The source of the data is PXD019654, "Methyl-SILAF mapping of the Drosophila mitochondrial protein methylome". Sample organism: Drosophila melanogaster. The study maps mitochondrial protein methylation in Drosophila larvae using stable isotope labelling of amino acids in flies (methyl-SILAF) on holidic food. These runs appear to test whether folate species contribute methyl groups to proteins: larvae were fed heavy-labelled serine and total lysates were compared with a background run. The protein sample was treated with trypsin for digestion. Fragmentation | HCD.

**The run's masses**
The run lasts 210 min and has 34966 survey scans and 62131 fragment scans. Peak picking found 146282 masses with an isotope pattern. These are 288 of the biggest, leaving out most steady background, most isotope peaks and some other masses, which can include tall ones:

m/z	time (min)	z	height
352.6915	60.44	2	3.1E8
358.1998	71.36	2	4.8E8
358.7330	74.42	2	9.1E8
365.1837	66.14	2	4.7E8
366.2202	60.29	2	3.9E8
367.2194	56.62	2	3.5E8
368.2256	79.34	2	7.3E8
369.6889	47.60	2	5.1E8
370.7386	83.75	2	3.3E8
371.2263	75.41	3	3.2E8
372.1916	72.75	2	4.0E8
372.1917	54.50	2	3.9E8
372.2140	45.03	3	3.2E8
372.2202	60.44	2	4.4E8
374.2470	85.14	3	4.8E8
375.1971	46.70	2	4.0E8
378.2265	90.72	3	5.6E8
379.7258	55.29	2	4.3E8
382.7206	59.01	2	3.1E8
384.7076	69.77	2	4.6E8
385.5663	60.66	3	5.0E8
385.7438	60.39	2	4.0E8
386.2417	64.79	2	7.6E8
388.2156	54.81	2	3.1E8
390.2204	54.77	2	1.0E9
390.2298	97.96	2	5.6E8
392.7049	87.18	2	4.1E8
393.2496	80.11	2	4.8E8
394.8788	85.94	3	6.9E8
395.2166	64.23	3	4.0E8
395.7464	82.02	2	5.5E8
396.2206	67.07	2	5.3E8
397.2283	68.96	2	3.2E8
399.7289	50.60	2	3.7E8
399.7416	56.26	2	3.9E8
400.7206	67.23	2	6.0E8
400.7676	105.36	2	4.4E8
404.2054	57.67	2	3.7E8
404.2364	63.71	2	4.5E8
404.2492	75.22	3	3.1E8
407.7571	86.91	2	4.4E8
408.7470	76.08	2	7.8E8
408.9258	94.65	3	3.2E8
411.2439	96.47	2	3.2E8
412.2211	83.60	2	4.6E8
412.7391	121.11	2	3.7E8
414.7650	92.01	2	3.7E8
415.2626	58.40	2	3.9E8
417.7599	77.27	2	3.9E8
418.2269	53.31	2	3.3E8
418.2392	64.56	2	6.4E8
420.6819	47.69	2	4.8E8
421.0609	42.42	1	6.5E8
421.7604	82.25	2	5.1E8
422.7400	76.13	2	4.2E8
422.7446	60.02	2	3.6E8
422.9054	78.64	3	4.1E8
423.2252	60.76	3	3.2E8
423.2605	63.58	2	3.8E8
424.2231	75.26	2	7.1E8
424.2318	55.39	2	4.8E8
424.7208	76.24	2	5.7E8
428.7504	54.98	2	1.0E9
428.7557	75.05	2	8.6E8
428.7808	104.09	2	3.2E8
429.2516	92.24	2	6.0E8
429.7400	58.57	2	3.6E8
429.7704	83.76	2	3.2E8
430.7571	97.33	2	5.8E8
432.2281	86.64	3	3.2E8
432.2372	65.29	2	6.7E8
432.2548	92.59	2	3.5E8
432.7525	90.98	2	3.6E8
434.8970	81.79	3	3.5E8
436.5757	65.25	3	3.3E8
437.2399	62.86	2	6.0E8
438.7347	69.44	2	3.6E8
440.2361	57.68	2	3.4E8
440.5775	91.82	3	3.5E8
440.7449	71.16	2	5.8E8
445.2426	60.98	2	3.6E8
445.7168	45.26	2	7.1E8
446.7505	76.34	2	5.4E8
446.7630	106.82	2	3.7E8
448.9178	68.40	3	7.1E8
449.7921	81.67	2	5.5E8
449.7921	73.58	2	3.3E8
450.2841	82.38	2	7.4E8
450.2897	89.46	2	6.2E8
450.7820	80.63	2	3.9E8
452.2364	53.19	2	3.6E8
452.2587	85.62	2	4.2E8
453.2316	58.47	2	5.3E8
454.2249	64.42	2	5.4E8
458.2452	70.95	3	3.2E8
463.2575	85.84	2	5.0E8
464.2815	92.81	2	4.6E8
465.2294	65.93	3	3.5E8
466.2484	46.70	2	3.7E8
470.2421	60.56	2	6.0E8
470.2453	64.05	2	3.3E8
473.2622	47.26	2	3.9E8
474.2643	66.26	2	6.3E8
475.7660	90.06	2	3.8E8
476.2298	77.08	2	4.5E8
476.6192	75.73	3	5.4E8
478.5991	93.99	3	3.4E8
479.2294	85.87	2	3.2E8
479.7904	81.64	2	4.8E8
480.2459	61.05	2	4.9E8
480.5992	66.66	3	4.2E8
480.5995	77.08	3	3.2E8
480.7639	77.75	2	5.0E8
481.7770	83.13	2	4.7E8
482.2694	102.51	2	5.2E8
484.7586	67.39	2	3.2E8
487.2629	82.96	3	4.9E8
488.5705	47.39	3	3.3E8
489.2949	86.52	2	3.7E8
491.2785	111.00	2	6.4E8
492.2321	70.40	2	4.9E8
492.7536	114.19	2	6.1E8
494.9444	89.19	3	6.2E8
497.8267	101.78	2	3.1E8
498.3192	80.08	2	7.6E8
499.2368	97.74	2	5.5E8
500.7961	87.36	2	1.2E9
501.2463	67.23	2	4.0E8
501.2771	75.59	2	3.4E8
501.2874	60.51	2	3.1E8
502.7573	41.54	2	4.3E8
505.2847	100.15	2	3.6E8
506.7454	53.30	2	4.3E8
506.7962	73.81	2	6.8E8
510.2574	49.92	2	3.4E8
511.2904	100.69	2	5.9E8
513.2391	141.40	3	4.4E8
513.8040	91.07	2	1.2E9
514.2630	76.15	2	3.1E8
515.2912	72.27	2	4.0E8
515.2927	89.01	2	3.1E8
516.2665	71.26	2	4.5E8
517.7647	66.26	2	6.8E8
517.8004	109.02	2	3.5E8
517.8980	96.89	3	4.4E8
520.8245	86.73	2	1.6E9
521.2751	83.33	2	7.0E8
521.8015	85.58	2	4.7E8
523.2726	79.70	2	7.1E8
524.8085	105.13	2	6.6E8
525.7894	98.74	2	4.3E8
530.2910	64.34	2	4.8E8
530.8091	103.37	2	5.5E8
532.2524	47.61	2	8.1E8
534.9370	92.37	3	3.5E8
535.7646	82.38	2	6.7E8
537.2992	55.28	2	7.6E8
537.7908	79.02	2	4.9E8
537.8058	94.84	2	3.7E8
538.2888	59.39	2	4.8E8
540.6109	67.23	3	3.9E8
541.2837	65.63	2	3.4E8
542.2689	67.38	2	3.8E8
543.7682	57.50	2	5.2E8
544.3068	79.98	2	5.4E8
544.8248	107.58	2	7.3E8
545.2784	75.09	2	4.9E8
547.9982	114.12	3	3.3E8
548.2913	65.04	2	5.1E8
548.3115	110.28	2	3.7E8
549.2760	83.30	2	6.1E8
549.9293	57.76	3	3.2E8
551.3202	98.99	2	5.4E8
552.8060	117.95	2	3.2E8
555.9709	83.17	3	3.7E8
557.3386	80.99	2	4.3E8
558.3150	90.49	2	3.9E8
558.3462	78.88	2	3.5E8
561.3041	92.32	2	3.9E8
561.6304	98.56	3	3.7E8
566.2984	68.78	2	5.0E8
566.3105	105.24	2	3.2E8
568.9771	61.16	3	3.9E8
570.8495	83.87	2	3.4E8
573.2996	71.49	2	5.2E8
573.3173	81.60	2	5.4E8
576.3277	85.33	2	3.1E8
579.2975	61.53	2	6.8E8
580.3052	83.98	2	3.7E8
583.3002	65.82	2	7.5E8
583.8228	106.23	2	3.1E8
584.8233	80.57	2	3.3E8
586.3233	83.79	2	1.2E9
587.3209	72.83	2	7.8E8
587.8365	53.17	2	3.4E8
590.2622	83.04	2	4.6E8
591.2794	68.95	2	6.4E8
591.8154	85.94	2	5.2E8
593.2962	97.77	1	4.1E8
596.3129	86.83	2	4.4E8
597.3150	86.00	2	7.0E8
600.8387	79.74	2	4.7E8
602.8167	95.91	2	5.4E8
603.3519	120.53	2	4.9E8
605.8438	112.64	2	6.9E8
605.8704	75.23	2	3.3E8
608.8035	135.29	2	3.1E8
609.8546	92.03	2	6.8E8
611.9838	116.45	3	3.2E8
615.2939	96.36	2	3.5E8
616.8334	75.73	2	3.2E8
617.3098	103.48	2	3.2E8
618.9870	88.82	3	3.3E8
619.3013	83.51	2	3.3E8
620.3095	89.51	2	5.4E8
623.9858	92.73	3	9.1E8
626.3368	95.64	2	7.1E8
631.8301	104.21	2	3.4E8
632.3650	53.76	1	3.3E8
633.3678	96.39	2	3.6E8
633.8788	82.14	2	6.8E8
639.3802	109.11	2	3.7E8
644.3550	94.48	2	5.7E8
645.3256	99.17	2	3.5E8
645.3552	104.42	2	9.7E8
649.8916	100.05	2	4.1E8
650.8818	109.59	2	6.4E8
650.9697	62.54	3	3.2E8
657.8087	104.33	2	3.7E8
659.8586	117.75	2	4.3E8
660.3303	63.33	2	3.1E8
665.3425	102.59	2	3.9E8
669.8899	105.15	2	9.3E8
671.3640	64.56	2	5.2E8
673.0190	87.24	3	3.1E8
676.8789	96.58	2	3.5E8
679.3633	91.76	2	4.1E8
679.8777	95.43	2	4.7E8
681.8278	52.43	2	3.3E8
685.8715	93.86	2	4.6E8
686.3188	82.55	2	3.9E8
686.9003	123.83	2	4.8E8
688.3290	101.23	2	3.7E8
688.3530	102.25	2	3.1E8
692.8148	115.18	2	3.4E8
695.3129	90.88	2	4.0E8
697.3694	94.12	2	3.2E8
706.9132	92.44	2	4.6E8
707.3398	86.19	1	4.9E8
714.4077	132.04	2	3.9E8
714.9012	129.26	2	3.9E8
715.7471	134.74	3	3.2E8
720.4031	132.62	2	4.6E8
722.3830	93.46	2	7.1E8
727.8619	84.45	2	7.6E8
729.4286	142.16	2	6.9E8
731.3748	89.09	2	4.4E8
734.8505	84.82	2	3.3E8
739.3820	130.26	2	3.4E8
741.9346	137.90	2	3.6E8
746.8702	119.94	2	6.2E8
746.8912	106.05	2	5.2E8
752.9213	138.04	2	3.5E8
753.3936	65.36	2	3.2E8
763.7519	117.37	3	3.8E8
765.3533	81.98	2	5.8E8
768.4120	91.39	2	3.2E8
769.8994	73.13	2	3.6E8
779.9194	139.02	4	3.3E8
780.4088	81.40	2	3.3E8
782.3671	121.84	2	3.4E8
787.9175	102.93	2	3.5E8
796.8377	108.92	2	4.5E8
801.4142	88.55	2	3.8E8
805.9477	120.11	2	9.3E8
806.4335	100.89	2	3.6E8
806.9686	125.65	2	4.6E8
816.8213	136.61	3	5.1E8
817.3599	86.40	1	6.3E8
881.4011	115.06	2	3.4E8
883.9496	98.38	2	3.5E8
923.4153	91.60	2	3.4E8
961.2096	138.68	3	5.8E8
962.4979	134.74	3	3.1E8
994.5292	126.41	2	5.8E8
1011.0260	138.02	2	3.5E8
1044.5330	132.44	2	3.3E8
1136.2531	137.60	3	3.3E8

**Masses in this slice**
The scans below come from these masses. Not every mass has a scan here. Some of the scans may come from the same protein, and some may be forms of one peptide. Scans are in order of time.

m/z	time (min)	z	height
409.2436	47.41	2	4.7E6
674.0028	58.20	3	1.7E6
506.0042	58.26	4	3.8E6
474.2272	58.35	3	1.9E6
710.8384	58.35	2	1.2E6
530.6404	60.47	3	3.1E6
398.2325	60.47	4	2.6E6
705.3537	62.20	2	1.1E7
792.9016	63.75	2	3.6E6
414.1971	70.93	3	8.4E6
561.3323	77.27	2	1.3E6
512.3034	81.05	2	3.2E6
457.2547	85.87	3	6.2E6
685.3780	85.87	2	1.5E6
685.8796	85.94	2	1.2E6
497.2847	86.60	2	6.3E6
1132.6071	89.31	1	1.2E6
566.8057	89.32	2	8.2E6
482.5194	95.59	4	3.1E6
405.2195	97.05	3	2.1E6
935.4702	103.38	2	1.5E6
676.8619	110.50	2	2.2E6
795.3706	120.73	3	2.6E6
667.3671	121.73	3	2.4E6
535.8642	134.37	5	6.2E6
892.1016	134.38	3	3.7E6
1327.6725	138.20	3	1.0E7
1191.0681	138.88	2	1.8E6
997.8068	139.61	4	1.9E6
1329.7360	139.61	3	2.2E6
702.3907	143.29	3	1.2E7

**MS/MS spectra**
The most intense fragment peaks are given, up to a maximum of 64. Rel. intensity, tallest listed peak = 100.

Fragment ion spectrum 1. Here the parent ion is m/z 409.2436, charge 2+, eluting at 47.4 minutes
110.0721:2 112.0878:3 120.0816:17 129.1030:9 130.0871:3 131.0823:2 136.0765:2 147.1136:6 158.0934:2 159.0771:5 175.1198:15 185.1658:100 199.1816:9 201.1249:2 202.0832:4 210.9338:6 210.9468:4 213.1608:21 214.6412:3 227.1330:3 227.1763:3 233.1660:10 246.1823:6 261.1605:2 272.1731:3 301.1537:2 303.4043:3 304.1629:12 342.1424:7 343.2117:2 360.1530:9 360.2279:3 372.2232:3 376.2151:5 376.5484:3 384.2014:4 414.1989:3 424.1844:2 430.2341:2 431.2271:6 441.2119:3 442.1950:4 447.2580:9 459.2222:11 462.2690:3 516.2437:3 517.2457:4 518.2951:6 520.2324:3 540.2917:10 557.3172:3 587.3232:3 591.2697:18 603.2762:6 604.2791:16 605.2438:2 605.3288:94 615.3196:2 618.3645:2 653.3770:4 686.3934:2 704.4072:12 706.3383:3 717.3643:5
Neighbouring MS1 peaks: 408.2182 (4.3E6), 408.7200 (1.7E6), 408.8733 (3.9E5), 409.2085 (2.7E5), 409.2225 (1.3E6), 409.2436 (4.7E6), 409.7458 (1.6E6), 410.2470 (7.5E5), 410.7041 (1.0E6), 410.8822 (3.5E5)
Rank 1: LVSASNVK
Assignment confidence: 99%
Marked peaks:
185.1658  a2
605.3288  y6
213.1608  b2
447.2580  y4
360.1530  internal SASN
129.1030  y1-H2O
518.2951  y5
246.1823  y2
147.1136  y1
159.0771  internal SA
202.0832  internal SN
130.0871  y1-NH3
360.2279  y3
587.3232  y6-H2O
131.0823  internal SA-CO
430.2341  y4-NH3
686.3934  y7-H2O
301.1537  internal SNV

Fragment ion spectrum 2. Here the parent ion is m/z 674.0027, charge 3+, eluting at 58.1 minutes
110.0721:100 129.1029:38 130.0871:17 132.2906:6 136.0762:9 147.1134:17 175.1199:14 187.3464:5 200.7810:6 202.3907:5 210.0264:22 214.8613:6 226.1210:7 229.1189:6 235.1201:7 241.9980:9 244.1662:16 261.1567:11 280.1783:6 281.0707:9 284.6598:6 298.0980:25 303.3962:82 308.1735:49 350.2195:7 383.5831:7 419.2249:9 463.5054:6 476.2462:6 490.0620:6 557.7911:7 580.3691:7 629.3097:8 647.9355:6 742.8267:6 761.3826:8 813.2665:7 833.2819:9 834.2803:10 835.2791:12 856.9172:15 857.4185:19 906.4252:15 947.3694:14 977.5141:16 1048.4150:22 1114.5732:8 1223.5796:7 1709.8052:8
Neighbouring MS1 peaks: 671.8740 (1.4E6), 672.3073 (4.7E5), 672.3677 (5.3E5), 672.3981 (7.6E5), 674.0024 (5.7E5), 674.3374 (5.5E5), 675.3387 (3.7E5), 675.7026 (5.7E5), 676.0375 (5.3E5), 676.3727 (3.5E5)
Rank 1: LGHPNSYHHC(cam)TILASANK
Assignment confidence: 90%
Marked peaks:
110.0721  Imm-H
308.1735  b3
129.1029  y1-H2O
857.4185  y15²⁺+i
130.0871  y1-NH3
147.1134  y1
977.5141  y9
856.9172  y15²⁺
906.4252  b8
261.1567  y2
136.0762  Imm-Y
419.2249  y4
1114.5732  y10
557.7911  y10²⁺
280.1783  a3

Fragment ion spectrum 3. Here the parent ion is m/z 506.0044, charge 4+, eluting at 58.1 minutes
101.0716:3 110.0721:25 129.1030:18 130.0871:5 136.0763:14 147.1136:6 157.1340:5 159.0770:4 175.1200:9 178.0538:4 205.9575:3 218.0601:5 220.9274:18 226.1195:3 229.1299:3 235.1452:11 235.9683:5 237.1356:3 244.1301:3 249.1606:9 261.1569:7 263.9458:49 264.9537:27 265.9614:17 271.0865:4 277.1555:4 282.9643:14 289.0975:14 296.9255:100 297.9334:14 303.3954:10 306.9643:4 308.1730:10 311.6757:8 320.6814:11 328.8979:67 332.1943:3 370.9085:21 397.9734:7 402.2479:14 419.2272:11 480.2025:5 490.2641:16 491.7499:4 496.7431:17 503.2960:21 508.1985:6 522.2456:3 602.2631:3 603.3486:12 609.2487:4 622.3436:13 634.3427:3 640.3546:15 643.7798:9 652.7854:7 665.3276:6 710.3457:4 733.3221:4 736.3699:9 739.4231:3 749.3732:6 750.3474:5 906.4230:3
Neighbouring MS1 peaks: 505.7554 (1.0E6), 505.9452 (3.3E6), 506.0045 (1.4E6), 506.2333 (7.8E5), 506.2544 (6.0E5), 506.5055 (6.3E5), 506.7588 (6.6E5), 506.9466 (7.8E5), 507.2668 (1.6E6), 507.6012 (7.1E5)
Rank 1: LGHPNSYHHC(cam)TILASANK selected as M+1
Assignment confidence: 99%
Marked peaks:
110.0721  Imm-H
129.1030  y1-H2O
490.2641  y5
136.0763  Imm-Y
603.3486  y6
419.2272  y4
308.1730  b3
643.7798  b11-H2O²⁺
261.1569  y2
652.7854  b11²⁺
147.1136  y1
130.0871  y1-NH3
332.1943  y3
522.2456  b9²⁺
602.2631  b10²⁺
244.1301  y2-NH3
906.4230  b8

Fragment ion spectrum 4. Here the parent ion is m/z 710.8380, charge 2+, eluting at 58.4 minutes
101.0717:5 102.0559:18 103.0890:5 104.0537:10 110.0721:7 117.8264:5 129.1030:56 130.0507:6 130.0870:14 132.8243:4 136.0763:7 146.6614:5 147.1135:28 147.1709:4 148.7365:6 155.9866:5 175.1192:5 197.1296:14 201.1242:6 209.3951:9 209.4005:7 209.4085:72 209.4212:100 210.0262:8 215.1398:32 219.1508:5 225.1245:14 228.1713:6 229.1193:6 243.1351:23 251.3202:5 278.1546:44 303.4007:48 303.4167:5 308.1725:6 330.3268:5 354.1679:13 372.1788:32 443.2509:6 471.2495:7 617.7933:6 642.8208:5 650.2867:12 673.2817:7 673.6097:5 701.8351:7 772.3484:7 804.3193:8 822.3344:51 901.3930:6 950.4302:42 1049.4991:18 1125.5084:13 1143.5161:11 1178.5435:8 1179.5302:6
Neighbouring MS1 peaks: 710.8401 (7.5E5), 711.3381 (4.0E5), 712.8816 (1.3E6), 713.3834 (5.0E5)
Rank 1: ELEVKGDEQDMK
Assignment confidence: 99%
Marked peaks:
129.1030  y1-H2O
822.3344  y7
278.1546  y2
950.4302  y8
372.1788  b3
215.1398  a2
147.1135  y1
243.1351  b2
1049.4991  y9
102.0559  a1
130.0870  y1-NH3
225.1245  b2-H2O
354.1679  b3-H2O
1125.5084  b10-H2O
650.2867  y5
1143.5161  b10
104.0537  Imm-M
804.3193  y7-H2O
1178.5435  y10
471.2495  b4
701.8351  precursor-H2O²⁺
229.1193  internal EV
228.1713  internal VK
443.2509  a4
201.1242  internal EV-CO
101.0717  Imm-Q

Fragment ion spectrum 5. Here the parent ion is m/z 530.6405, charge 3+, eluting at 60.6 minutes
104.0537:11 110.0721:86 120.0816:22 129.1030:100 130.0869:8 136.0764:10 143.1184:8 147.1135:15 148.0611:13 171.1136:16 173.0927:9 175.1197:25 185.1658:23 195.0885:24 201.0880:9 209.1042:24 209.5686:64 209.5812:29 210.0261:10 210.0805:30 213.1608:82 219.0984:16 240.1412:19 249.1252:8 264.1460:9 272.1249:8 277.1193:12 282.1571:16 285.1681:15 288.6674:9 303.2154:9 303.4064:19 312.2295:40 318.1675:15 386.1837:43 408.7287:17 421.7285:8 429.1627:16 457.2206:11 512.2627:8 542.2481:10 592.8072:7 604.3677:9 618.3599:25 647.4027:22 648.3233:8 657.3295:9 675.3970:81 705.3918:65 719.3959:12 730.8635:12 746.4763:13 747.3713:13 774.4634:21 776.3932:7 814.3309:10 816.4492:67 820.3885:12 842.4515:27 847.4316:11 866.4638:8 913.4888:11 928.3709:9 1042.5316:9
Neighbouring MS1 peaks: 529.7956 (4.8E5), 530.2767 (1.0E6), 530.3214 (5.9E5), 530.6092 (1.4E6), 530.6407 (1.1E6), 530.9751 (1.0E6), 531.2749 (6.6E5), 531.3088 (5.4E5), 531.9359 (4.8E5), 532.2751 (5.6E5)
Rank 1: RQPPPVVPDSEIKK
Assignment confidence: 99%
Marked peaks:
129.1030  y1-H2O
675.3970  b6
816.4492  y7
647.4027  a6
774.4634  b7
240.1412  b4²⁺
408.7287  y7²⁺
429.1627  internal PDSE
285.1681  b2
147.1135  y1
719.3959  y6
542.2481  internal PDSEI
288.6674  b5²⁺
604.3677  y5
130.0869  y1-NH3
592.8072  b11-H2O²⁺
Likely co-fragmented peptide: KFEAAEAHSSGLVSR (3+), giving y1 175.1197, y6 618.3599, y7 705.3918, b7 747.3713, y8 842.4515, y9 913.4888, y10 1042.5316

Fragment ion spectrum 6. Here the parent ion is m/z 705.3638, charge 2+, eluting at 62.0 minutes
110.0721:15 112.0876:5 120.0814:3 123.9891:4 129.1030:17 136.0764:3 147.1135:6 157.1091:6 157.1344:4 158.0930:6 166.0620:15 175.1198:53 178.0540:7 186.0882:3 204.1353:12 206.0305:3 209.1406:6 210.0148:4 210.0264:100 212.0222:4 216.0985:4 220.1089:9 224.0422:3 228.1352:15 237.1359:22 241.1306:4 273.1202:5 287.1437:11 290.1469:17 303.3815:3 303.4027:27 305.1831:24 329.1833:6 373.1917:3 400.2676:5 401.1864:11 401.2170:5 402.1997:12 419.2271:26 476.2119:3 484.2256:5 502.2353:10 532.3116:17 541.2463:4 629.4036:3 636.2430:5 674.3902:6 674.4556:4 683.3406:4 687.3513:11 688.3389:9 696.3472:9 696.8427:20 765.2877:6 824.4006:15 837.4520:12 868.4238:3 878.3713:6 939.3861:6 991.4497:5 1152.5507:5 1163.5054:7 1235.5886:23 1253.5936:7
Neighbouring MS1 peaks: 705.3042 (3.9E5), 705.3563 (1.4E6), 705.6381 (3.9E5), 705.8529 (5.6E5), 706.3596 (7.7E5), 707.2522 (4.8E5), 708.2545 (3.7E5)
Rank 1: no peptide assigned
Part of the spectrum fits: VHKEC(cam)C(cam)HGDLLEC(cam)ADDR (3+), giving y1 175.1198, b2 237.1359, y2 290.1469, y4 476.2119, y5 636.2430, y6 765.2877, y7 878.3713, y8 991.4497, y10 1163.5054

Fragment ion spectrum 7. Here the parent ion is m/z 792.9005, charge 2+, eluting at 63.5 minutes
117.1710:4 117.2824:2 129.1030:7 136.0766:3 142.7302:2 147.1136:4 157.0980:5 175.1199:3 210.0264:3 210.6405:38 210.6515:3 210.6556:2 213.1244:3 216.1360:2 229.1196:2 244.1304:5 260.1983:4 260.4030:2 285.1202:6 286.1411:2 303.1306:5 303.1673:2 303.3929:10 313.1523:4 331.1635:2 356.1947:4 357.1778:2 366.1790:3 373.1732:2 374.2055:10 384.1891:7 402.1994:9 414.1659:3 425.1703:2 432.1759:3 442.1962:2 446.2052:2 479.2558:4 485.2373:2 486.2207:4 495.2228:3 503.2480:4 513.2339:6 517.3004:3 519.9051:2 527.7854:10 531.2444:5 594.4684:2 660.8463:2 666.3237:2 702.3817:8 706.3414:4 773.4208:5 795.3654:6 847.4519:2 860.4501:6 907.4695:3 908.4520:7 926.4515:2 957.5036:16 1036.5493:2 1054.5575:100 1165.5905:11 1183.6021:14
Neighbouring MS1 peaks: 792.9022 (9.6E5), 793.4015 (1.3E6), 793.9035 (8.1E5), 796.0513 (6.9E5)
Rank 1: ASSGVEPPSAGQQEIK
Assignment confidence: 99%
Marked peaks:
1054.5575  y10
957.5036  y9
1183.6021  y11
1165.5905  y11-H2O
374.2055  a5
527.7854  y10²⁺
402.1994  b5
702.3817  y6
129.1030  y1-H2O
384.1891  b5-H2O
285.1202  b4-H2O
513.2339  b6-H2O
860.4501  y8
244.1304  internal SGV
157.0980  internal GV
303.1306  b4
773.4208  y7
531.2444  b6
313.1523  internal PSAG
147.1136  y1
260.1983  y2
503.2480  a6
479.2558  y9²⁺
517.3004  y4
286.1411  internal GVE
331.1635  internal SSGV
373.1732  internal SGVE
1036.5493  y10-H2O
229.1196  internal VE

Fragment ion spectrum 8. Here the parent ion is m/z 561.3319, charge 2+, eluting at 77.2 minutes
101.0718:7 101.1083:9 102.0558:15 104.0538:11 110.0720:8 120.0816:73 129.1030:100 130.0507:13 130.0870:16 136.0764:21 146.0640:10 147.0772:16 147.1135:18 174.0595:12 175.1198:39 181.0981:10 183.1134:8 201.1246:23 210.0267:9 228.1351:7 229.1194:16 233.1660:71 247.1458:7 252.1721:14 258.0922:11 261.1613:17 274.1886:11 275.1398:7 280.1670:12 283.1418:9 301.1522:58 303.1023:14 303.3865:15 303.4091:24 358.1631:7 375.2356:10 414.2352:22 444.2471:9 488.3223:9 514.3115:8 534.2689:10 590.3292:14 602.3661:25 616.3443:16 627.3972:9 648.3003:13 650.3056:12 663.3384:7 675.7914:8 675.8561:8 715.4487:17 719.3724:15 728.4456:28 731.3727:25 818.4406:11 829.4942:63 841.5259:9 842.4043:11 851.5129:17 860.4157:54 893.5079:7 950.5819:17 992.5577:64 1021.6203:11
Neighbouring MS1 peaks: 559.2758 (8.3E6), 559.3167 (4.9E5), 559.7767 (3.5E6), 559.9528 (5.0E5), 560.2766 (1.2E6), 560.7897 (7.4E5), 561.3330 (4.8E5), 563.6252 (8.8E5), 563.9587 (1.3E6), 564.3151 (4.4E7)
Rank 1: KYNLNIVTR selected as M+1
Assignment confidence: 99%
Marked peaks:
992.5577  y8
829.4942  y7
175.1198  y1
602.3661  y5
136.0764  Imm-Y
715.4487  y6
375.2356  y3
101.1083  a1
488.3223  y4
275.1398  b2-NH3

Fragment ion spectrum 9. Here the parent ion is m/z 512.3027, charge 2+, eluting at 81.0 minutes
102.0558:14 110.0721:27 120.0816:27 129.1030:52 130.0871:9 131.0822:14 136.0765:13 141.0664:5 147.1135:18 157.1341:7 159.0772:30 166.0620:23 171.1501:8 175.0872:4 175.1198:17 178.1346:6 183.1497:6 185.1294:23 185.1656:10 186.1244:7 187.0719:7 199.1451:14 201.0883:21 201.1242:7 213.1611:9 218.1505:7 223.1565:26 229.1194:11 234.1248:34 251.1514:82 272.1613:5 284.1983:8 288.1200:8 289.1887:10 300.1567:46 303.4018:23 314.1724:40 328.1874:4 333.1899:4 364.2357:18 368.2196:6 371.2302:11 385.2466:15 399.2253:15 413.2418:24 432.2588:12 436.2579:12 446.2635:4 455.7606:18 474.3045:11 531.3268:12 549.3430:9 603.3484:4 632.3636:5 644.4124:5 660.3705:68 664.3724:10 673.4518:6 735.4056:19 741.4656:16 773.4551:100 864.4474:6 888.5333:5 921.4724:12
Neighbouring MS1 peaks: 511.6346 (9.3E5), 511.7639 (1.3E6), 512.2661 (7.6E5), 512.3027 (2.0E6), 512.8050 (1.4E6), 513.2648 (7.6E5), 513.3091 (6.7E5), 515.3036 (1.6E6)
Rank 1: LHLGESLVR
Assignment confidence: 99%
Marked peaks:
773.4551  y7
251.1514  b2
660.3705  y6
300.1567  internal LGE
110.0721  Imm-H
223.1565  a2
455.7606  y8²⁺
364.2357  b3
175.1198  y1
102.0558  Imm-E
474.3045  y4
603.3484  y5

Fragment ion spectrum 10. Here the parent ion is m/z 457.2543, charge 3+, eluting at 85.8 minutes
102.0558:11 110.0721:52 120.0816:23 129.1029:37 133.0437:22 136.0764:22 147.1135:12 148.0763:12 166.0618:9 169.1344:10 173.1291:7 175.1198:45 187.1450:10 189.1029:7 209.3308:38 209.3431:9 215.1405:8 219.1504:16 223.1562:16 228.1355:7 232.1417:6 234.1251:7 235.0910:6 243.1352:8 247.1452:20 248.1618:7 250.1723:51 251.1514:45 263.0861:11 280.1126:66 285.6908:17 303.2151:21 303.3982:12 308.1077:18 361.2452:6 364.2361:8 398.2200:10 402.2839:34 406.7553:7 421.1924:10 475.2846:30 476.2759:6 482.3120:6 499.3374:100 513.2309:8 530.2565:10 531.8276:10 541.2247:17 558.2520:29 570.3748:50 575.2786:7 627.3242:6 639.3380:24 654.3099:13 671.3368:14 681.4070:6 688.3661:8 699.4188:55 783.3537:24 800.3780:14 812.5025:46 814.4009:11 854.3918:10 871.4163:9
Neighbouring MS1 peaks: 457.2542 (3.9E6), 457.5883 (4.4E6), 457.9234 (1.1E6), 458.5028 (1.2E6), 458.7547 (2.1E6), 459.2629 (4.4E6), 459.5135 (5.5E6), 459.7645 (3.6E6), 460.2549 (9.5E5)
Rank 1: C(cam)FLHLEAPVKR
Assignment confidence: 99%
Marked peaks:
499.3374  y4
280.1126  a2
699.4188  y6
110.0721  Imm-H
250.1723  y4²⁺
570.3748  y5
812.5025  y7
175.1198  y1
251.1514  internal LH
402.2839  y3
475.2846  y8²⁺
558.2520  b4
120.0816  Imm-F
133.0437  a1
303.2151  y2
308.1077  b2
285.6908  y5²⁺
223.1562  internal LH-CO
800.3780  b6
671.3368  b5
102.0558  Imm-E
530.2565  a4
531.8276  y9²⁺
398.2200  internal FLH
421.1924  b3
871.4163  b7
243.1352  internal LE
215.1405  internal LE-CO
364.2361  internal LHL
406.7553  y7²⁺
482.3120  y4-NH3
681.4070  y6-H2O

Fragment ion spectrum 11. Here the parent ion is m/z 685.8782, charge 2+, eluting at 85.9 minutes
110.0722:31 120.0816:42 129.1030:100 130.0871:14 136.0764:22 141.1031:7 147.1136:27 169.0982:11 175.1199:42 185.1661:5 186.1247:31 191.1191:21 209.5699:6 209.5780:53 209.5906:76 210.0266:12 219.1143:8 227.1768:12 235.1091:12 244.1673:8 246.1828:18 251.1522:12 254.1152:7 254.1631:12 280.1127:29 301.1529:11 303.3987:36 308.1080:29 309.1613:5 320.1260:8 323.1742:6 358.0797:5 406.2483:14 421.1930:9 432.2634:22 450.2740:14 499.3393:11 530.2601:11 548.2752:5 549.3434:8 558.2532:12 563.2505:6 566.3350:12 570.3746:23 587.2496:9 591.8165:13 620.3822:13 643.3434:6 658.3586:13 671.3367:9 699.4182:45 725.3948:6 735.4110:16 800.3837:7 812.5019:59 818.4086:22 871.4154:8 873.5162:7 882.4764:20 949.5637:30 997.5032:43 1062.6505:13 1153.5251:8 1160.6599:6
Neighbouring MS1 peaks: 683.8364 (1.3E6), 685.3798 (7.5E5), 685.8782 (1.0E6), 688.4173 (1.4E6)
Rank 1: C(cam)FLHLEAPVKR selected as M+1
Assignment confidence: 99%
Marked peaks:
812.5019  y7
699.4182  y6
120.0816  Imm-F
175.1199  y1
110.0722  Imm-H
949.5637  y8
308.1080  b2
280.1127  a2
570.3746  y5
1062.6505  y9
558.2532  b4
530.2601  a4
499.3393  y4
421.1930  b3
671.3367  b5
871.4154  b7
800.3837  b6
643.3434  a5

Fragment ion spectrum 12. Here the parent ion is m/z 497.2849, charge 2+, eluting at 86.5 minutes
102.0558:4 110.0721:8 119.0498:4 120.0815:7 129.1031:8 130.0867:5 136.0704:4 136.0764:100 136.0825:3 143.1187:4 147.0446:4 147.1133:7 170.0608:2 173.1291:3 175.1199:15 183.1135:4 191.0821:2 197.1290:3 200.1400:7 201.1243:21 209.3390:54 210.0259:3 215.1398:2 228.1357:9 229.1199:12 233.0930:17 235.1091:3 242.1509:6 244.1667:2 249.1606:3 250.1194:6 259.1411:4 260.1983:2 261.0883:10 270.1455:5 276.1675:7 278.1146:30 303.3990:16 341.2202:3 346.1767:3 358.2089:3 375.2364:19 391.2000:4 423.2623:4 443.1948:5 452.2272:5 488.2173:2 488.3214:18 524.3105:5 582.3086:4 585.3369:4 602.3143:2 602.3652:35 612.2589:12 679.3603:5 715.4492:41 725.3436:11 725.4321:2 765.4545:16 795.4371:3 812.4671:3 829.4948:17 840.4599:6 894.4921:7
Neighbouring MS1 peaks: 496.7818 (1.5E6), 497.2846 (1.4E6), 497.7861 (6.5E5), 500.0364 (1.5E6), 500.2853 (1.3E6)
Rank 1: YNLNIVTR selected as M+1
Assignment confidence: 99%
Marked peaks:
136.0764  Imm-Y
715.4492  y6
602.3652  y5
278.1146  b2
201.1243  internal VT
375.2364  y3
488.3214  y4
829.4948  y7
175.1199  y1
261.0883  b2-NH3
228.1357  internal NL
200.1400  internal NL-CO
276.1675  y2
250.1194  a2
183.1135  internal VT-H2O
585.3369  y5-NH3
259.1411  y2-NH3
391.2000  b3
358.2089  y3-NH3
173.1291  internal VT-CO
812.4671  y7-NH3
341.2202  internal LNI
488.2173  b4-NH3

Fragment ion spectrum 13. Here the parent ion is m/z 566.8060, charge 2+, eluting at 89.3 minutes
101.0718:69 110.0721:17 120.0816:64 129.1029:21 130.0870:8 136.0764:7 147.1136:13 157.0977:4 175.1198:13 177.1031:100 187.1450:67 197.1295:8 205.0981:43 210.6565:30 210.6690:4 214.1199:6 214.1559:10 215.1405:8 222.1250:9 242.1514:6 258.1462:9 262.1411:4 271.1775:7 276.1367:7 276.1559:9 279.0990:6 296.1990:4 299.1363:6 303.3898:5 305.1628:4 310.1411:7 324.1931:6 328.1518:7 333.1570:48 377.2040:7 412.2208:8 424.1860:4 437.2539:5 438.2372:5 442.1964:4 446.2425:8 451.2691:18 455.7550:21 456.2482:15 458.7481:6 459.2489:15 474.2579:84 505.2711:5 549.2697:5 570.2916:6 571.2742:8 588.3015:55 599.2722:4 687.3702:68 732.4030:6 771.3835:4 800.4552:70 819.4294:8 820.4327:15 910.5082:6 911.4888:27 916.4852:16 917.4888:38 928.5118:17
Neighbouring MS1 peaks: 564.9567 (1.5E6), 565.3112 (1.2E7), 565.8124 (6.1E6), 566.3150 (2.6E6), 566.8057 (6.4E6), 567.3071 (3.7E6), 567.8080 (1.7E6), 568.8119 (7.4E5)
Rank 1: GFQLVNPTEK
Assignment confidence: 99%
Marked peaks:
177.1031  a2
474.2579  y4
800.4552  y7
101.0718  Imm-Q
687.3702  y6
120.0816  Imm-F
588.3015  y5
333.1570  b3
205.0981  b2
911.4888  y8-NH3
455.7550  y8-H2O²⁺
129.1029  y1-H2O
928.5118  y8
456.2482  y4-H2O
147.1136  y1
214.1559  internal QL-CO
276.1559  y2
258.1462  y2-H2O
446.2425  b4
571.2742  y5-NH3
412.2208  internal VNPT
130.0870  y1-NH3
276.1367  internal FQ
328.1518  internal PTE
310.1411  internal PTE-H2O
377.2040  y3
214.1199  internal VN
242.1514  internal QL
910.5082  y8-H2O
570.2916  y5-H2O
442.1964  internal NPTE
305.1628  a3

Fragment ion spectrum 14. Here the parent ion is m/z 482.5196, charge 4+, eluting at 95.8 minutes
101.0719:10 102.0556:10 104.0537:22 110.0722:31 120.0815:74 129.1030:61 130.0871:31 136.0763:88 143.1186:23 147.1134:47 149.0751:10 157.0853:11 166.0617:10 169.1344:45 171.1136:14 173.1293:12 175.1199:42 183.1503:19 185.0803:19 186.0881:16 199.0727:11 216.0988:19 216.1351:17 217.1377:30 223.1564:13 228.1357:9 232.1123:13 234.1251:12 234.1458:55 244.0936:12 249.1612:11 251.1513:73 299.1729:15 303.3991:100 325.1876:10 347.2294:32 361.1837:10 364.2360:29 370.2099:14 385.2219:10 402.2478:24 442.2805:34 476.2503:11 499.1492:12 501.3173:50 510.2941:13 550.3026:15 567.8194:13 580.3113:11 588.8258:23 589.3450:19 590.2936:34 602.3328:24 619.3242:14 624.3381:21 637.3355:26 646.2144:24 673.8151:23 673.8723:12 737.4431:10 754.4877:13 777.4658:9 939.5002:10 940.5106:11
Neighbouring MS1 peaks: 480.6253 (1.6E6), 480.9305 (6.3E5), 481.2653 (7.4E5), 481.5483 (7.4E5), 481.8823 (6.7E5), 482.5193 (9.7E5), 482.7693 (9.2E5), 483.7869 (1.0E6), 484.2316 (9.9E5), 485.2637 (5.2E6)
Rank 1: LHLGESLVREPANYISK selected as M+1
Assignment confidence: 99%
Marked peaks:
136.0763  Imm-Y
251.1513  b2
129.1030  y1-H2O
234.1458  y2
147.1134  y1
347.2294  y3
130.0871  y1-NH3
110.0722  Imm-H
364.2360  b3
637.3355  b6
588.8258  y10²⁺
624.3381  y5
216.1351  y2-H2O
550.3026  b5
619.3242  b6-H2O
567.8194  b10²⁺
510.2941  y4
223.1564  a2
580.3113  y10-NH3²⁺
102.0556  Imm-E
385.2219  internal VRE

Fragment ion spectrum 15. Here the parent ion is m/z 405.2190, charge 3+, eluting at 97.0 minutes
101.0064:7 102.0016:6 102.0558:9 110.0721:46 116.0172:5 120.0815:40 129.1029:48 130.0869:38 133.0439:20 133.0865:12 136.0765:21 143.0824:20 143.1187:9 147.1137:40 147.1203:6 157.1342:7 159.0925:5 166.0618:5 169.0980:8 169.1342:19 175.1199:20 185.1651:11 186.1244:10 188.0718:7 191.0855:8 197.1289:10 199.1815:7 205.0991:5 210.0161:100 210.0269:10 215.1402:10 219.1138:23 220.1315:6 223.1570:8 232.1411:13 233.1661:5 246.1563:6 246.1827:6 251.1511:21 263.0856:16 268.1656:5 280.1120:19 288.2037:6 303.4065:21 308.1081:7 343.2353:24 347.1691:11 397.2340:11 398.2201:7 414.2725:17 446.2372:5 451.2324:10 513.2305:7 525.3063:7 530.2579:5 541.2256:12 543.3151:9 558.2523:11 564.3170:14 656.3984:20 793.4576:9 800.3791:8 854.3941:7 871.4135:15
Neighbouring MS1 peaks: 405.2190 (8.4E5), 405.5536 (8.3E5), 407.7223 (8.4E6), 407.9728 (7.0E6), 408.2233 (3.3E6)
Compared with scan 10, this peptide measures about 156.11 Da lighter. The peaks in common include scan 10's b2, b4, b6 and b7. Moved by the same mass: scan 10's y2 to 147.1137 (y1 here), y3 to 246.1827 (y2 here), y4 to 343.2353 (y3 here), y5 to 414.2725 (y4 here), y6 to 543.3151 (y5 here).
Rank 1: C(cam)FLHLEAPVK
Assignment confidence: 99%
Marked peaks:
129.1029  y1-H2O
110.0721  Imm-H
147.1137  y1
120.0815  Imm-F
130.0869  y1-NH3
343.2353  y3
133.0439  a1
656.3984  y6
280.1120  a2
414.2725  y4
871.4135  b7
397.2340  y7²⁺
558.2523  b4
451.2324  internal HLEA
793.4576  y7
102.0558  Imm-E
543.3151  y5
800.3791  b6
398.2201  internal FLH
525.3063  y5-H2O
308.1081  b2
246.1827  y2
268.1656  internal APV
530.2579  a4

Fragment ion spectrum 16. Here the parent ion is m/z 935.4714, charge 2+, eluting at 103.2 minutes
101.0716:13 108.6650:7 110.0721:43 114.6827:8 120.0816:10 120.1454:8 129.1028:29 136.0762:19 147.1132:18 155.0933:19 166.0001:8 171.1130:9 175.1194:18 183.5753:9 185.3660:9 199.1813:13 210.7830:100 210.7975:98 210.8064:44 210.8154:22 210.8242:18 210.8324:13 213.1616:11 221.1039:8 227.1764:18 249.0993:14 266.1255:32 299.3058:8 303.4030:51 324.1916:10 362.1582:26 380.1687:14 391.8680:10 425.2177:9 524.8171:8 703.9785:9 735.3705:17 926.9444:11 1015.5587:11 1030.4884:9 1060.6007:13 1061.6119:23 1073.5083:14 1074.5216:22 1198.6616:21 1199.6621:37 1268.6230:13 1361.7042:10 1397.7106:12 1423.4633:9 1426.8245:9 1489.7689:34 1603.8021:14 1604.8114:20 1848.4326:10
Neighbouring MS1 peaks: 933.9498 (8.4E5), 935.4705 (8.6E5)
Rank 1: HQNPFTEANVSQLVER selected as M+1
Assignment confidence: 85%
Marked peaks:
110.0721  Imm-H
1489.7689  y13
266.1255  b2
362.1582  b3-H2O
1604.8114  y14+i
175.1194  y1
1603.8021  y14
380.1687  b3
249.0993  b2-NH3
101.0716  Imm-Q
1015.5587  y9
120.0816  Imm-F

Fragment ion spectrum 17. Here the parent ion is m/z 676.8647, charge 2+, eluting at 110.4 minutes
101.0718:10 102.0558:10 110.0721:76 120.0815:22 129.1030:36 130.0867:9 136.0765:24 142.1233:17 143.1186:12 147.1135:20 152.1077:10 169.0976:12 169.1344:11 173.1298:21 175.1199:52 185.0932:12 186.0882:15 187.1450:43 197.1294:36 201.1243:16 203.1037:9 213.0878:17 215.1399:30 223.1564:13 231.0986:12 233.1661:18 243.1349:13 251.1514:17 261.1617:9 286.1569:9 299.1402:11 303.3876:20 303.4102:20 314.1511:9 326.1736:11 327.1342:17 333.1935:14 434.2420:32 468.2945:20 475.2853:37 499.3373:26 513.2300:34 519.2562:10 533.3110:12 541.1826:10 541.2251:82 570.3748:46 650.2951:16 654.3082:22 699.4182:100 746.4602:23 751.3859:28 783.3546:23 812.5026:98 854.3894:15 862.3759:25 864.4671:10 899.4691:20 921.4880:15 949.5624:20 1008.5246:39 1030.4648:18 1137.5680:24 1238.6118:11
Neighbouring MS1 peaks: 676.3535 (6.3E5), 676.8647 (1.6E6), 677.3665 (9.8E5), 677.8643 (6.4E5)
Against scan 10, the neutral mass is about 17.03 Da lighter. Recurring here: scan 10's y1, y4, y5, y6, y7 and y8²⁺. Shifted by that mass: that scan's b4 to 541.2251, b5 to 654.3082, b6 to 783.3546, b7 to 854.3894.
Rank 1: C(pyrocam)FLHLEAPVKR
Assignment confidence: 70%
Marked peaks:
699.4182  y6
812.5026  y7
541.2251  b4
110.0721  Imm-H
175.1199  y1
570.3748  y5
475.2853  y8²⁺
197.1294  internal PV
513.2300  a4
215.1399  internal LE-CO
499.3373  y4
783.3546  b6
120.0815  Imm-F
654.3082  b5
949.5624  y8
233.1661  internal FL-CO
251.1514  internal LH
854.3894  b7
223.1564  internal LH-CO
243.1349  internal LE
169.0976  internal AP
169.1344  internal PV-CO
102.0558  Imm-E
261.1617  internal FL

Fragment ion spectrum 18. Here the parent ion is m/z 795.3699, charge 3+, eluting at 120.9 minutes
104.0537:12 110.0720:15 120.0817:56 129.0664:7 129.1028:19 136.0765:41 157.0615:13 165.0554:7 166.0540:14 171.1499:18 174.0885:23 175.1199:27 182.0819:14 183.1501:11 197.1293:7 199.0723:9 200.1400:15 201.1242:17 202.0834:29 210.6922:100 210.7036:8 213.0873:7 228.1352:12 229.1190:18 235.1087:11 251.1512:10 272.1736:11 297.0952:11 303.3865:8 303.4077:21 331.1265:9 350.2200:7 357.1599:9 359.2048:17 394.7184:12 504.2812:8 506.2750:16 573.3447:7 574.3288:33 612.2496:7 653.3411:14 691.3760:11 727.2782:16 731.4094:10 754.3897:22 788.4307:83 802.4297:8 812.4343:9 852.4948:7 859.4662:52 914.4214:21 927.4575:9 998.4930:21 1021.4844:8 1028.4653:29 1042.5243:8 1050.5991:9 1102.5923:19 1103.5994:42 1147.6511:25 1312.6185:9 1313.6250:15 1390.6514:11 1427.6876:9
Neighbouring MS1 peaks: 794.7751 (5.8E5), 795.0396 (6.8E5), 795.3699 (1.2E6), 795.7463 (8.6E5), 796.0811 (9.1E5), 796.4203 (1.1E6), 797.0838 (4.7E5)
Rank 1: NSGGGAVYHDLGNLNC(cam)TFFSPR selected as M+1
Assignment confidence: 85%
Marked peaks:
120.0817  Imm-F
136.0765  Imm-Y
1028.4653  y8
202.0834  b2
175.1199  y1
174.0885  a2
754.3897  y6
914.4214  y7
359.2048  y3
506.2750  y4
110.0720  Imm-H
1313.6250  y11+i
653.3411  y5
228.1352  internal GAV
272.1736  y2
1312.6185  y11

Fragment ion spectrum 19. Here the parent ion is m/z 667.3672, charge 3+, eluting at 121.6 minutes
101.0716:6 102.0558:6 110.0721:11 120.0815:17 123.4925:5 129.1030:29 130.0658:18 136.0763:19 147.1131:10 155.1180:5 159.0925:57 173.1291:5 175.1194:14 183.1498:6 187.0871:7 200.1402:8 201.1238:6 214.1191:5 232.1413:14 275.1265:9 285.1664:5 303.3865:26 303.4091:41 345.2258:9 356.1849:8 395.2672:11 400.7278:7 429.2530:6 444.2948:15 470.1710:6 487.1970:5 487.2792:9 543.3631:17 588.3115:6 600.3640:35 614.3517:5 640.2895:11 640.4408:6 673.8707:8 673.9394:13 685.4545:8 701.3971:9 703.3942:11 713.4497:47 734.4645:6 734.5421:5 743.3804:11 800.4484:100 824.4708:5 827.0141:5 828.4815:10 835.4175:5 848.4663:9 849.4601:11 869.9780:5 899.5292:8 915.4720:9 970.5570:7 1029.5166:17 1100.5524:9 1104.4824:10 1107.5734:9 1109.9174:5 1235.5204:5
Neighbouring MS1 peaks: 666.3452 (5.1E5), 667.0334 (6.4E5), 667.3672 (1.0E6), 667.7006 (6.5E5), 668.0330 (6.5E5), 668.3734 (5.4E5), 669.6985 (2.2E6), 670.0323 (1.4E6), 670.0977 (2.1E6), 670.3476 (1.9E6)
Rank 1: HHVLLLWANDPC(cam)VVIGR selected as M+1
Assignment confidence: 99%
Marked peaks:
800.4484  y7
159.0925  Imm-W
713.4497  b6
600.3640  b5
543.3631  y5
1029.5166  y9
444.2948  y4
232.1413  y2
175.1194  y1
110.0721  Imm-H
703.3942  y6
487.2792  b4
275.1265  b2
345.2258  y3
1100.5524  y10
915.4720  y8
356.1849  b3-H2O
685.4545  a6
899.5292  b7
400.7278  y7²⁺
970.5570  b8
487.1970  internal WAND

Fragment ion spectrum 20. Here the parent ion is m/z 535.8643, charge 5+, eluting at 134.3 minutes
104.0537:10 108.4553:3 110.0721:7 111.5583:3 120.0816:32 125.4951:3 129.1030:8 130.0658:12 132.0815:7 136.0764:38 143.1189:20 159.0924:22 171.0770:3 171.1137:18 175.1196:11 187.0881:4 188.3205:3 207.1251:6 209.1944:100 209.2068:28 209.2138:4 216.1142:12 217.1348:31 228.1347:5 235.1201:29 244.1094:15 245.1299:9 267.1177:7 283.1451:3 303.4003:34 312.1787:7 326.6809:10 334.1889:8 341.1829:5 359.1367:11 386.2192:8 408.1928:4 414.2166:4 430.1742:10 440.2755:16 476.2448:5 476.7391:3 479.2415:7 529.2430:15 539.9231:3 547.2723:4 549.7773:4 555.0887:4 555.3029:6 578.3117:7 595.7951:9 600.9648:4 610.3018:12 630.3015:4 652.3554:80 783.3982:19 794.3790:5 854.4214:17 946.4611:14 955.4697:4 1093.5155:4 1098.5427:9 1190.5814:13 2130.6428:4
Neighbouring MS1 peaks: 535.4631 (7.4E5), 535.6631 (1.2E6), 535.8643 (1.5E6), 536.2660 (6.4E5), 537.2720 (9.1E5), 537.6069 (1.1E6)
Rank 1: VAGWDTPFPHVFEPFYMPDKHR selected as M+2
Assignment confidence: 99%
Marked peaks:
652.3554  y5
136.0764  Imm-Y
120.0816  Imm-F
217.1348  internal PF-CO
235.1201  internal PH
159.0924  Imm-W
143.1189  a2
783.3982  y6
171.1137  b2
440.2755  y3
529.2430  b5
244.1094  internal GW
946.4611  y7
1190.5814  y9
216.1142  internal GW-CO
610.3018  internal PHVFE
359.1367  internal GWD
175.1196  y1
430.1742  internal AGWD
326.6809  y5²⁺
104.0537  Imm-M
595.7951  y9²⁺
245.1299  internal PF
386.2192  a4
334.1889  internal PHV
578.3117  internal PFPHV
312.1787  y2
479.2415  internal PFPH
110.0721  Imm-H
555.3029  y4
207.1251  internal PH-CO
341.1829  internal PDK
228.1347  b3
547.2723  y8²⁺
414.2166  b4
408.1928  internal PFY

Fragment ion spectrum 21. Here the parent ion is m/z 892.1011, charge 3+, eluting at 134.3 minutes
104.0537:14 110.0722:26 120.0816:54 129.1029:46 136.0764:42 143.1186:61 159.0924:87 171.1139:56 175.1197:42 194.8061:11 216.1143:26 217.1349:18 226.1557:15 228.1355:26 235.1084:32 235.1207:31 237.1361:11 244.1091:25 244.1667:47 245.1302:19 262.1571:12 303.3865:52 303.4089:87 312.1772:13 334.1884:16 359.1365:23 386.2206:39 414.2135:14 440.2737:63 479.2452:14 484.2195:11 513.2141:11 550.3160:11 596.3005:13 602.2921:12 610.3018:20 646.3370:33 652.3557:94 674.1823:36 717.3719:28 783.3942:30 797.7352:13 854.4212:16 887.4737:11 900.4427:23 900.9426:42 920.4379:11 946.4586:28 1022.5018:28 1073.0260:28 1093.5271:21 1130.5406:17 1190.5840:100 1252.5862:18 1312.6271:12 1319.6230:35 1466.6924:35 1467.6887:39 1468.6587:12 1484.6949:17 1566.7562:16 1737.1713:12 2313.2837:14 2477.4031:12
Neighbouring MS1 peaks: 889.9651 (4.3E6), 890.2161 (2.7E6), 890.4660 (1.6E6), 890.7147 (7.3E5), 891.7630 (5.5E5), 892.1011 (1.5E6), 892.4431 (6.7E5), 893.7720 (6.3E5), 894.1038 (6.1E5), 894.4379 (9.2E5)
Rank 1: VAGWDTPFPHVFEPFYMPDKHR selected as M+1
Assignment confidence: 99%
Marked peaks:
1190.5840  y9
652.3557  y5
159.0924  Imm-W
440.2737  y3
143.1186  a2
171.1139  b2
120.0816  Imm-F
175.1197  y1
900.9426  y14²⁺+i
136.0764  Imm-Y
1467.6887  y11+i
386.2206  a4
1319.6230  y10
1466.6924  y11
235.1207  internal PH
783.3942  y6
1073.0260  y17²⁺
946.4586  y7
1022.5018  y16²⁺
110.0722  Imm-H
228.1355  b3
216.1143  internal GW-CO
244.1091  internal GW
900.4427  y14²⁺
359.1365  internal GWD
1093.5271  y8
610.3018  internal PHVFE
245.1302  internal PF
217.1349  internal PF-CO
1130.5406  y18²⁺
334.1884  internal PHV
479.2452  internal PFPH
104.0537  Imm-M
414.2135  b4
312.1772  y2
237.1361  internal HV

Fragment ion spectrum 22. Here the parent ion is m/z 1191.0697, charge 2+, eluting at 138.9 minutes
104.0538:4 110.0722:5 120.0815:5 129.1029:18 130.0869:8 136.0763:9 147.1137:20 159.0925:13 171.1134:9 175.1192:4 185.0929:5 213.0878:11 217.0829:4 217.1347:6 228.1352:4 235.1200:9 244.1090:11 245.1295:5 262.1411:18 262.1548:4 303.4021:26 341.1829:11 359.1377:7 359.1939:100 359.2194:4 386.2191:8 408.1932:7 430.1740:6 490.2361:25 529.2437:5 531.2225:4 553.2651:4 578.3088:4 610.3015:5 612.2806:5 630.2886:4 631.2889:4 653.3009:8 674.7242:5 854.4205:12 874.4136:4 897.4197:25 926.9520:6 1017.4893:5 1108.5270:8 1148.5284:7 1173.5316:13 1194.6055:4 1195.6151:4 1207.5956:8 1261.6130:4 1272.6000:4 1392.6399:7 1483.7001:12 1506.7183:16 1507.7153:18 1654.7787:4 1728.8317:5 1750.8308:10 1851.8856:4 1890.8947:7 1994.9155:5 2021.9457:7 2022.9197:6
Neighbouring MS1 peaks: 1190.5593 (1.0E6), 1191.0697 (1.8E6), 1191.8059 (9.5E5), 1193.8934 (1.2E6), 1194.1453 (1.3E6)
Rank 1: VAGWDTPFPHVFEPFYMPDK selected as M+1
Assignment confidence: 99%
Marked peaks:
359.1939  y3
490.2361  y4
897.4197  y7
147.1137  y1
129.1029  y1-H2O
262.1411  y2
1507.7153  y12+i
1506.7183  y12
1173.5316  y9
159.0925  Imm-W
1483.7001  b13
213.0878  internal PD
244.1090  internal GW
341.1829  y3-H2O
1750.8308  y14
136.0763  Imm-Y
171.1134  b2
235.1200  internal PH
653.3009  y5
130.0869  y1-NH3
1108.5270  b10
1207.5956  b11
2021.9457  b17
1890.8947  b16
1392.6399  y11-NH3
359.1377  internal GWD
408.1932  internal PFY
430.1740  internal AGWD
217.1347  internal PF-CO
185.0929  internal PD-CO
245.1295  internal PF
610.3015  internal PHVFE
612.2806  b6-H2O
110.0722  Imm-H
529.2437  b5
120.0815  Imm-F
631.2889  b6+i
1272.6000  y10
104.0538  Imm-M
630.2886  b6
1851.8856  y15
228.1352  b3
578.3088  internal PFPHV
874.4136  b8
217.0829  internal DT

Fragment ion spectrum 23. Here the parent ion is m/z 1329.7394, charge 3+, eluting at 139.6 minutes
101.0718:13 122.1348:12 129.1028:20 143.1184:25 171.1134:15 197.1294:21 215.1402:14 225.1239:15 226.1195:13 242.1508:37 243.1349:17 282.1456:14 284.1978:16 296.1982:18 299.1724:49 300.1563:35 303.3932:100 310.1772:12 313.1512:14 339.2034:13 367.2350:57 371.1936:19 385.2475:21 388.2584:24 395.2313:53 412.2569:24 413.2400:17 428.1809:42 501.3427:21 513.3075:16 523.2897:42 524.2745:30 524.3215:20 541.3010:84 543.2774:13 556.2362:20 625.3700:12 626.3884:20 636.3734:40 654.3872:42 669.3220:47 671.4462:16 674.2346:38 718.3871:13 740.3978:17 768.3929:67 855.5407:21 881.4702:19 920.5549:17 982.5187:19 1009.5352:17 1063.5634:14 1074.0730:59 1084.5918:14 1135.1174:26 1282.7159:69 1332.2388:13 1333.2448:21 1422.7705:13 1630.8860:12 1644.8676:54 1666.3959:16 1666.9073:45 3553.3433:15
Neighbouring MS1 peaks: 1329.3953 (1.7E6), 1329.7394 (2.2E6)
Rank 1: EIGIQLPQSDQLVPVVTPLQGKPYNEENLNGILGALK selected as M+2
Assignment confidence: 85%
Marked peaks:
541.3010  b5
1282.7159  y24²⁺
1644.8676  y15
395.2313  b4-H2O
299.1724  internal GIQ
669.3220  internal PQSDQL
1666.9073  y31²⁺+i
428.1809  internal PQSD
654.3872  b6
523.2897  b5-H2O
636.3734  b6-H2O
242.1508  internal LGA
300.1563  b3
524.2745  b5-NH3
1135.1174  y21²⁺
412.2569  internal IGIQ
388.2584  y4
501.3427  y5
385.2475  a4
524.3215  internal PLQGK
129.1028  y1-H2O
556.2362  internal PQSDQ
626.3884  a6
296.1982  internal VPV
243.1349  b2
413.2400  b4
671.4462  y7
284.1978  internal IGI
513.3075  a5
1666.3959  y31²⁺
225.1239  b2-H2O
1084.5918  y20²⁺
282.1456  b3-H2O
215.1402  a2
313.1512  internal PQS
1422.7705  b26²⁺
339.2034  internal QLP
1332.2388  y25²⁺
101.0718  Imm-Q

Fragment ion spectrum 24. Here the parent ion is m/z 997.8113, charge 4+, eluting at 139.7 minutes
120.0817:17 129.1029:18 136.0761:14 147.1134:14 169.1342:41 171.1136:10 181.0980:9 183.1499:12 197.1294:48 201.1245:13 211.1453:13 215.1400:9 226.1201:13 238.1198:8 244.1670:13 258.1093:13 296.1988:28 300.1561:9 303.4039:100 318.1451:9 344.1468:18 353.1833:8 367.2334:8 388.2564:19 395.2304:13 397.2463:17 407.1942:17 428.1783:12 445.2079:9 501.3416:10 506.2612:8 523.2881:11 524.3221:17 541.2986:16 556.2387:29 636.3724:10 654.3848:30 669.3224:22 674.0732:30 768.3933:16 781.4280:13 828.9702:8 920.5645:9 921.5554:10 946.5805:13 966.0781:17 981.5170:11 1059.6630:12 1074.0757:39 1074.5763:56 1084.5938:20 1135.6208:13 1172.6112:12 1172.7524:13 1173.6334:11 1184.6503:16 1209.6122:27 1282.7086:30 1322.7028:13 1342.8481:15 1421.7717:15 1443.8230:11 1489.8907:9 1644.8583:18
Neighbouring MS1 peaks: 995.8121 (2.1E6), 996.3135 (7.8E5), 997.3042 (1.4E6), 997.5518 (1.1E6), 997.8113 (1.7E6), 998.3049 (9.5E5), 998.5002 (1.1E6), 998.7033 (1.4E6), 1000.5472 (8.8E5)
Rank 1: EIGIQLPQSDQLVPVVTPLQGKPYNEENLNGILGALK selected as M+3
Assignment confidence: 90%
Marked peaks:
1282.7086  y24²⁺
654.3848  b6
556.2387  internal PQSDQ
296.1988  internal VPV
1209.6122  b11
669.3224  internal PQSDQL
1084.5938  y20²⁺
388.2564  y4
129.1029  y1-H2O
1644.8583  y15
524.3221  internal PLQGK
397.2463  internal PVVT
541.2986  b5
1184.6503  y22²⁺
1421.7717  b13
136.0761  Imm-Y
147.1134  y1
1322.7028  b12
395.2304  b4-H2O
428.1783  internal PQSD
1443.8230  y27-H2O²⁺
523.2881  b5-H2O
501.3416  y5
636.3724  b6-H2O
300.1561  b3
215.1400  a2

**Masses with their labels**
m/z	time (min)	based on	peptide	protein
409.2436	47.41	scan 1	LVSASNVK	Lipt1
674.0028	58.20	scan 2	LGHPNSYHHC(cam)TILASANK	Lipt1
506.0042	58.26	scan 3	LGHPNSYHHC(cam)TILASANK selected as M+1	Lipt1
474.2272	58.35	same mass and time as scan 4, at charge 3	ELEVKGDEQDMK	Lipt1
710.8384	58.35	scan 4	ELEVKGDEQDMK	Lipt1
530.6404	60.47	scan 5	RQPPPVVPDSEIKK	Lipt1
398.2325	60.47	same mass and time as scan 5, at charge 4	RQPPPVVPDSEIKK	Lipt1
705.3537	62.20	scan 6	unknown	-
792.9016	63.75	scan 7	ASSGVEPPSAGQQEIK	Lipt1
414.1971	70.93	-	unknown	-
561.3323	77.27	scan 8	KYNLNIVTR selected as M+1	Lipt1
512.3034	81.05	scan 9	LHLGESLVR	Lipt1
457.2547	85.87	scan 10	C(cam)FLHLEAPVKR	2-oxoisovalerate dehydrogenase subunit beta, mitochondrial (H0RNB9)
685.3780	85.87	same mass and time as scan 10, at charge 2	C(cam)FLHLEAPVKR	2-oxoisovalerate dehydrogenase subunit beta, mitochondrial (H0RNB9)
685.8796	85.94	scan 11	C(cam)FLHLEAPVKR selected as M+1	2-oxoisovalerate dehydrogenase subunit beta, mitochondrial (H0RNB9)
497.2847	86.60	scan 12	YNLNIVTR selected as M+1	Lipt1
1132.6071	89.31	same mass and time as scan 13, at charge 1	GFQLVNPTEK	Lipt1
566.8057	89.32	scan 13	GFQLVNPTEK	Lipt1
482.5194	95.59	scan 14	LHLGESLVREPANYISK selected as M+1	Lipt1
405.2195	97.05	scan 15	C(cam)FLHLEAPVK	2-oxoisovalerate dehydrogenase subunit beta, mitochondrial (H0RNB9)
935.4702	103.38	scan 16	HQNPFTEANVSQLVER selected as M+1	Lipt1
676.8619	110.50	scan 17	C(pyrocam)FLHLEAPVKR (uncertain)	2-oxoisovalerate dehydrogenase subunit beta, mitochondrial (H0RNB9), if the peptide is right
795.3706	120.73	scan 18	NSGGGAVYHDLGNLNC(cam)TFFSPR selected as M+1	Lipt1
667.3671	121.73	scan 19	HHVLLLWANDPC(cam)VVIGR selected as M+1	Lipt1
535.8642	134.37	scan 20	VAGWDTPFPHVFEPFYMPDKHR selected as M+2	2-oxoisovalerate dehydrogenase subunit beta, mitochondrial (H0RNB9)
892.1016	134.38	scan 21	VAGWDTPFPHVFEPFYMPDKHR selected as M+1	2-oxoisovalerate dehydrogenase subunit beta, mitochondrial (H0RNB9)
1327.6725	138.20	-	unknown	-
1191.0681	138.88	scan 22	VAGWDTPFPHVFEPFYMPDK selected as M+1	2-oxoisovalerate dehydrogenase subunit beta, mitochondrial (H0RNB9)
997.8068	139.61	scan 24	EIGIQLPQSDQLVPVVTPLQGKPYNEENLNGILGALK selected as M+3	Lipt1
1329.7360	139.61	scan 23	EIGIQLPQSDQLVPVVTPLQGKPYNEENLNGILGALK selected as M+2	Lipt1
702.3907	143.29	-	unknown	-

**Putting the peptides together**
- Scans 1, 2, 3, 4, 5, 7, 8, 9, 12, 13, 14, 16, 18, 19, 23 and 24: 14 peptides of LD05679p (Lipt1, Q8SX78). These scans cover residues 26-41, 45-58, 87-119, 127-148, 154-162, 194-228, 281-290, 320-331 and 345-389 of its 396 residues.
- Scans 10, 11, 15, 20, 21 and 22: 4 peptides of 2-oxoisovalerate dehydrogenase subunit beta, mitochondrial (CG17691-RE, H0RNB9). These scans cover residues 348-380 of its 391 residues. Scan 17 may belong here too.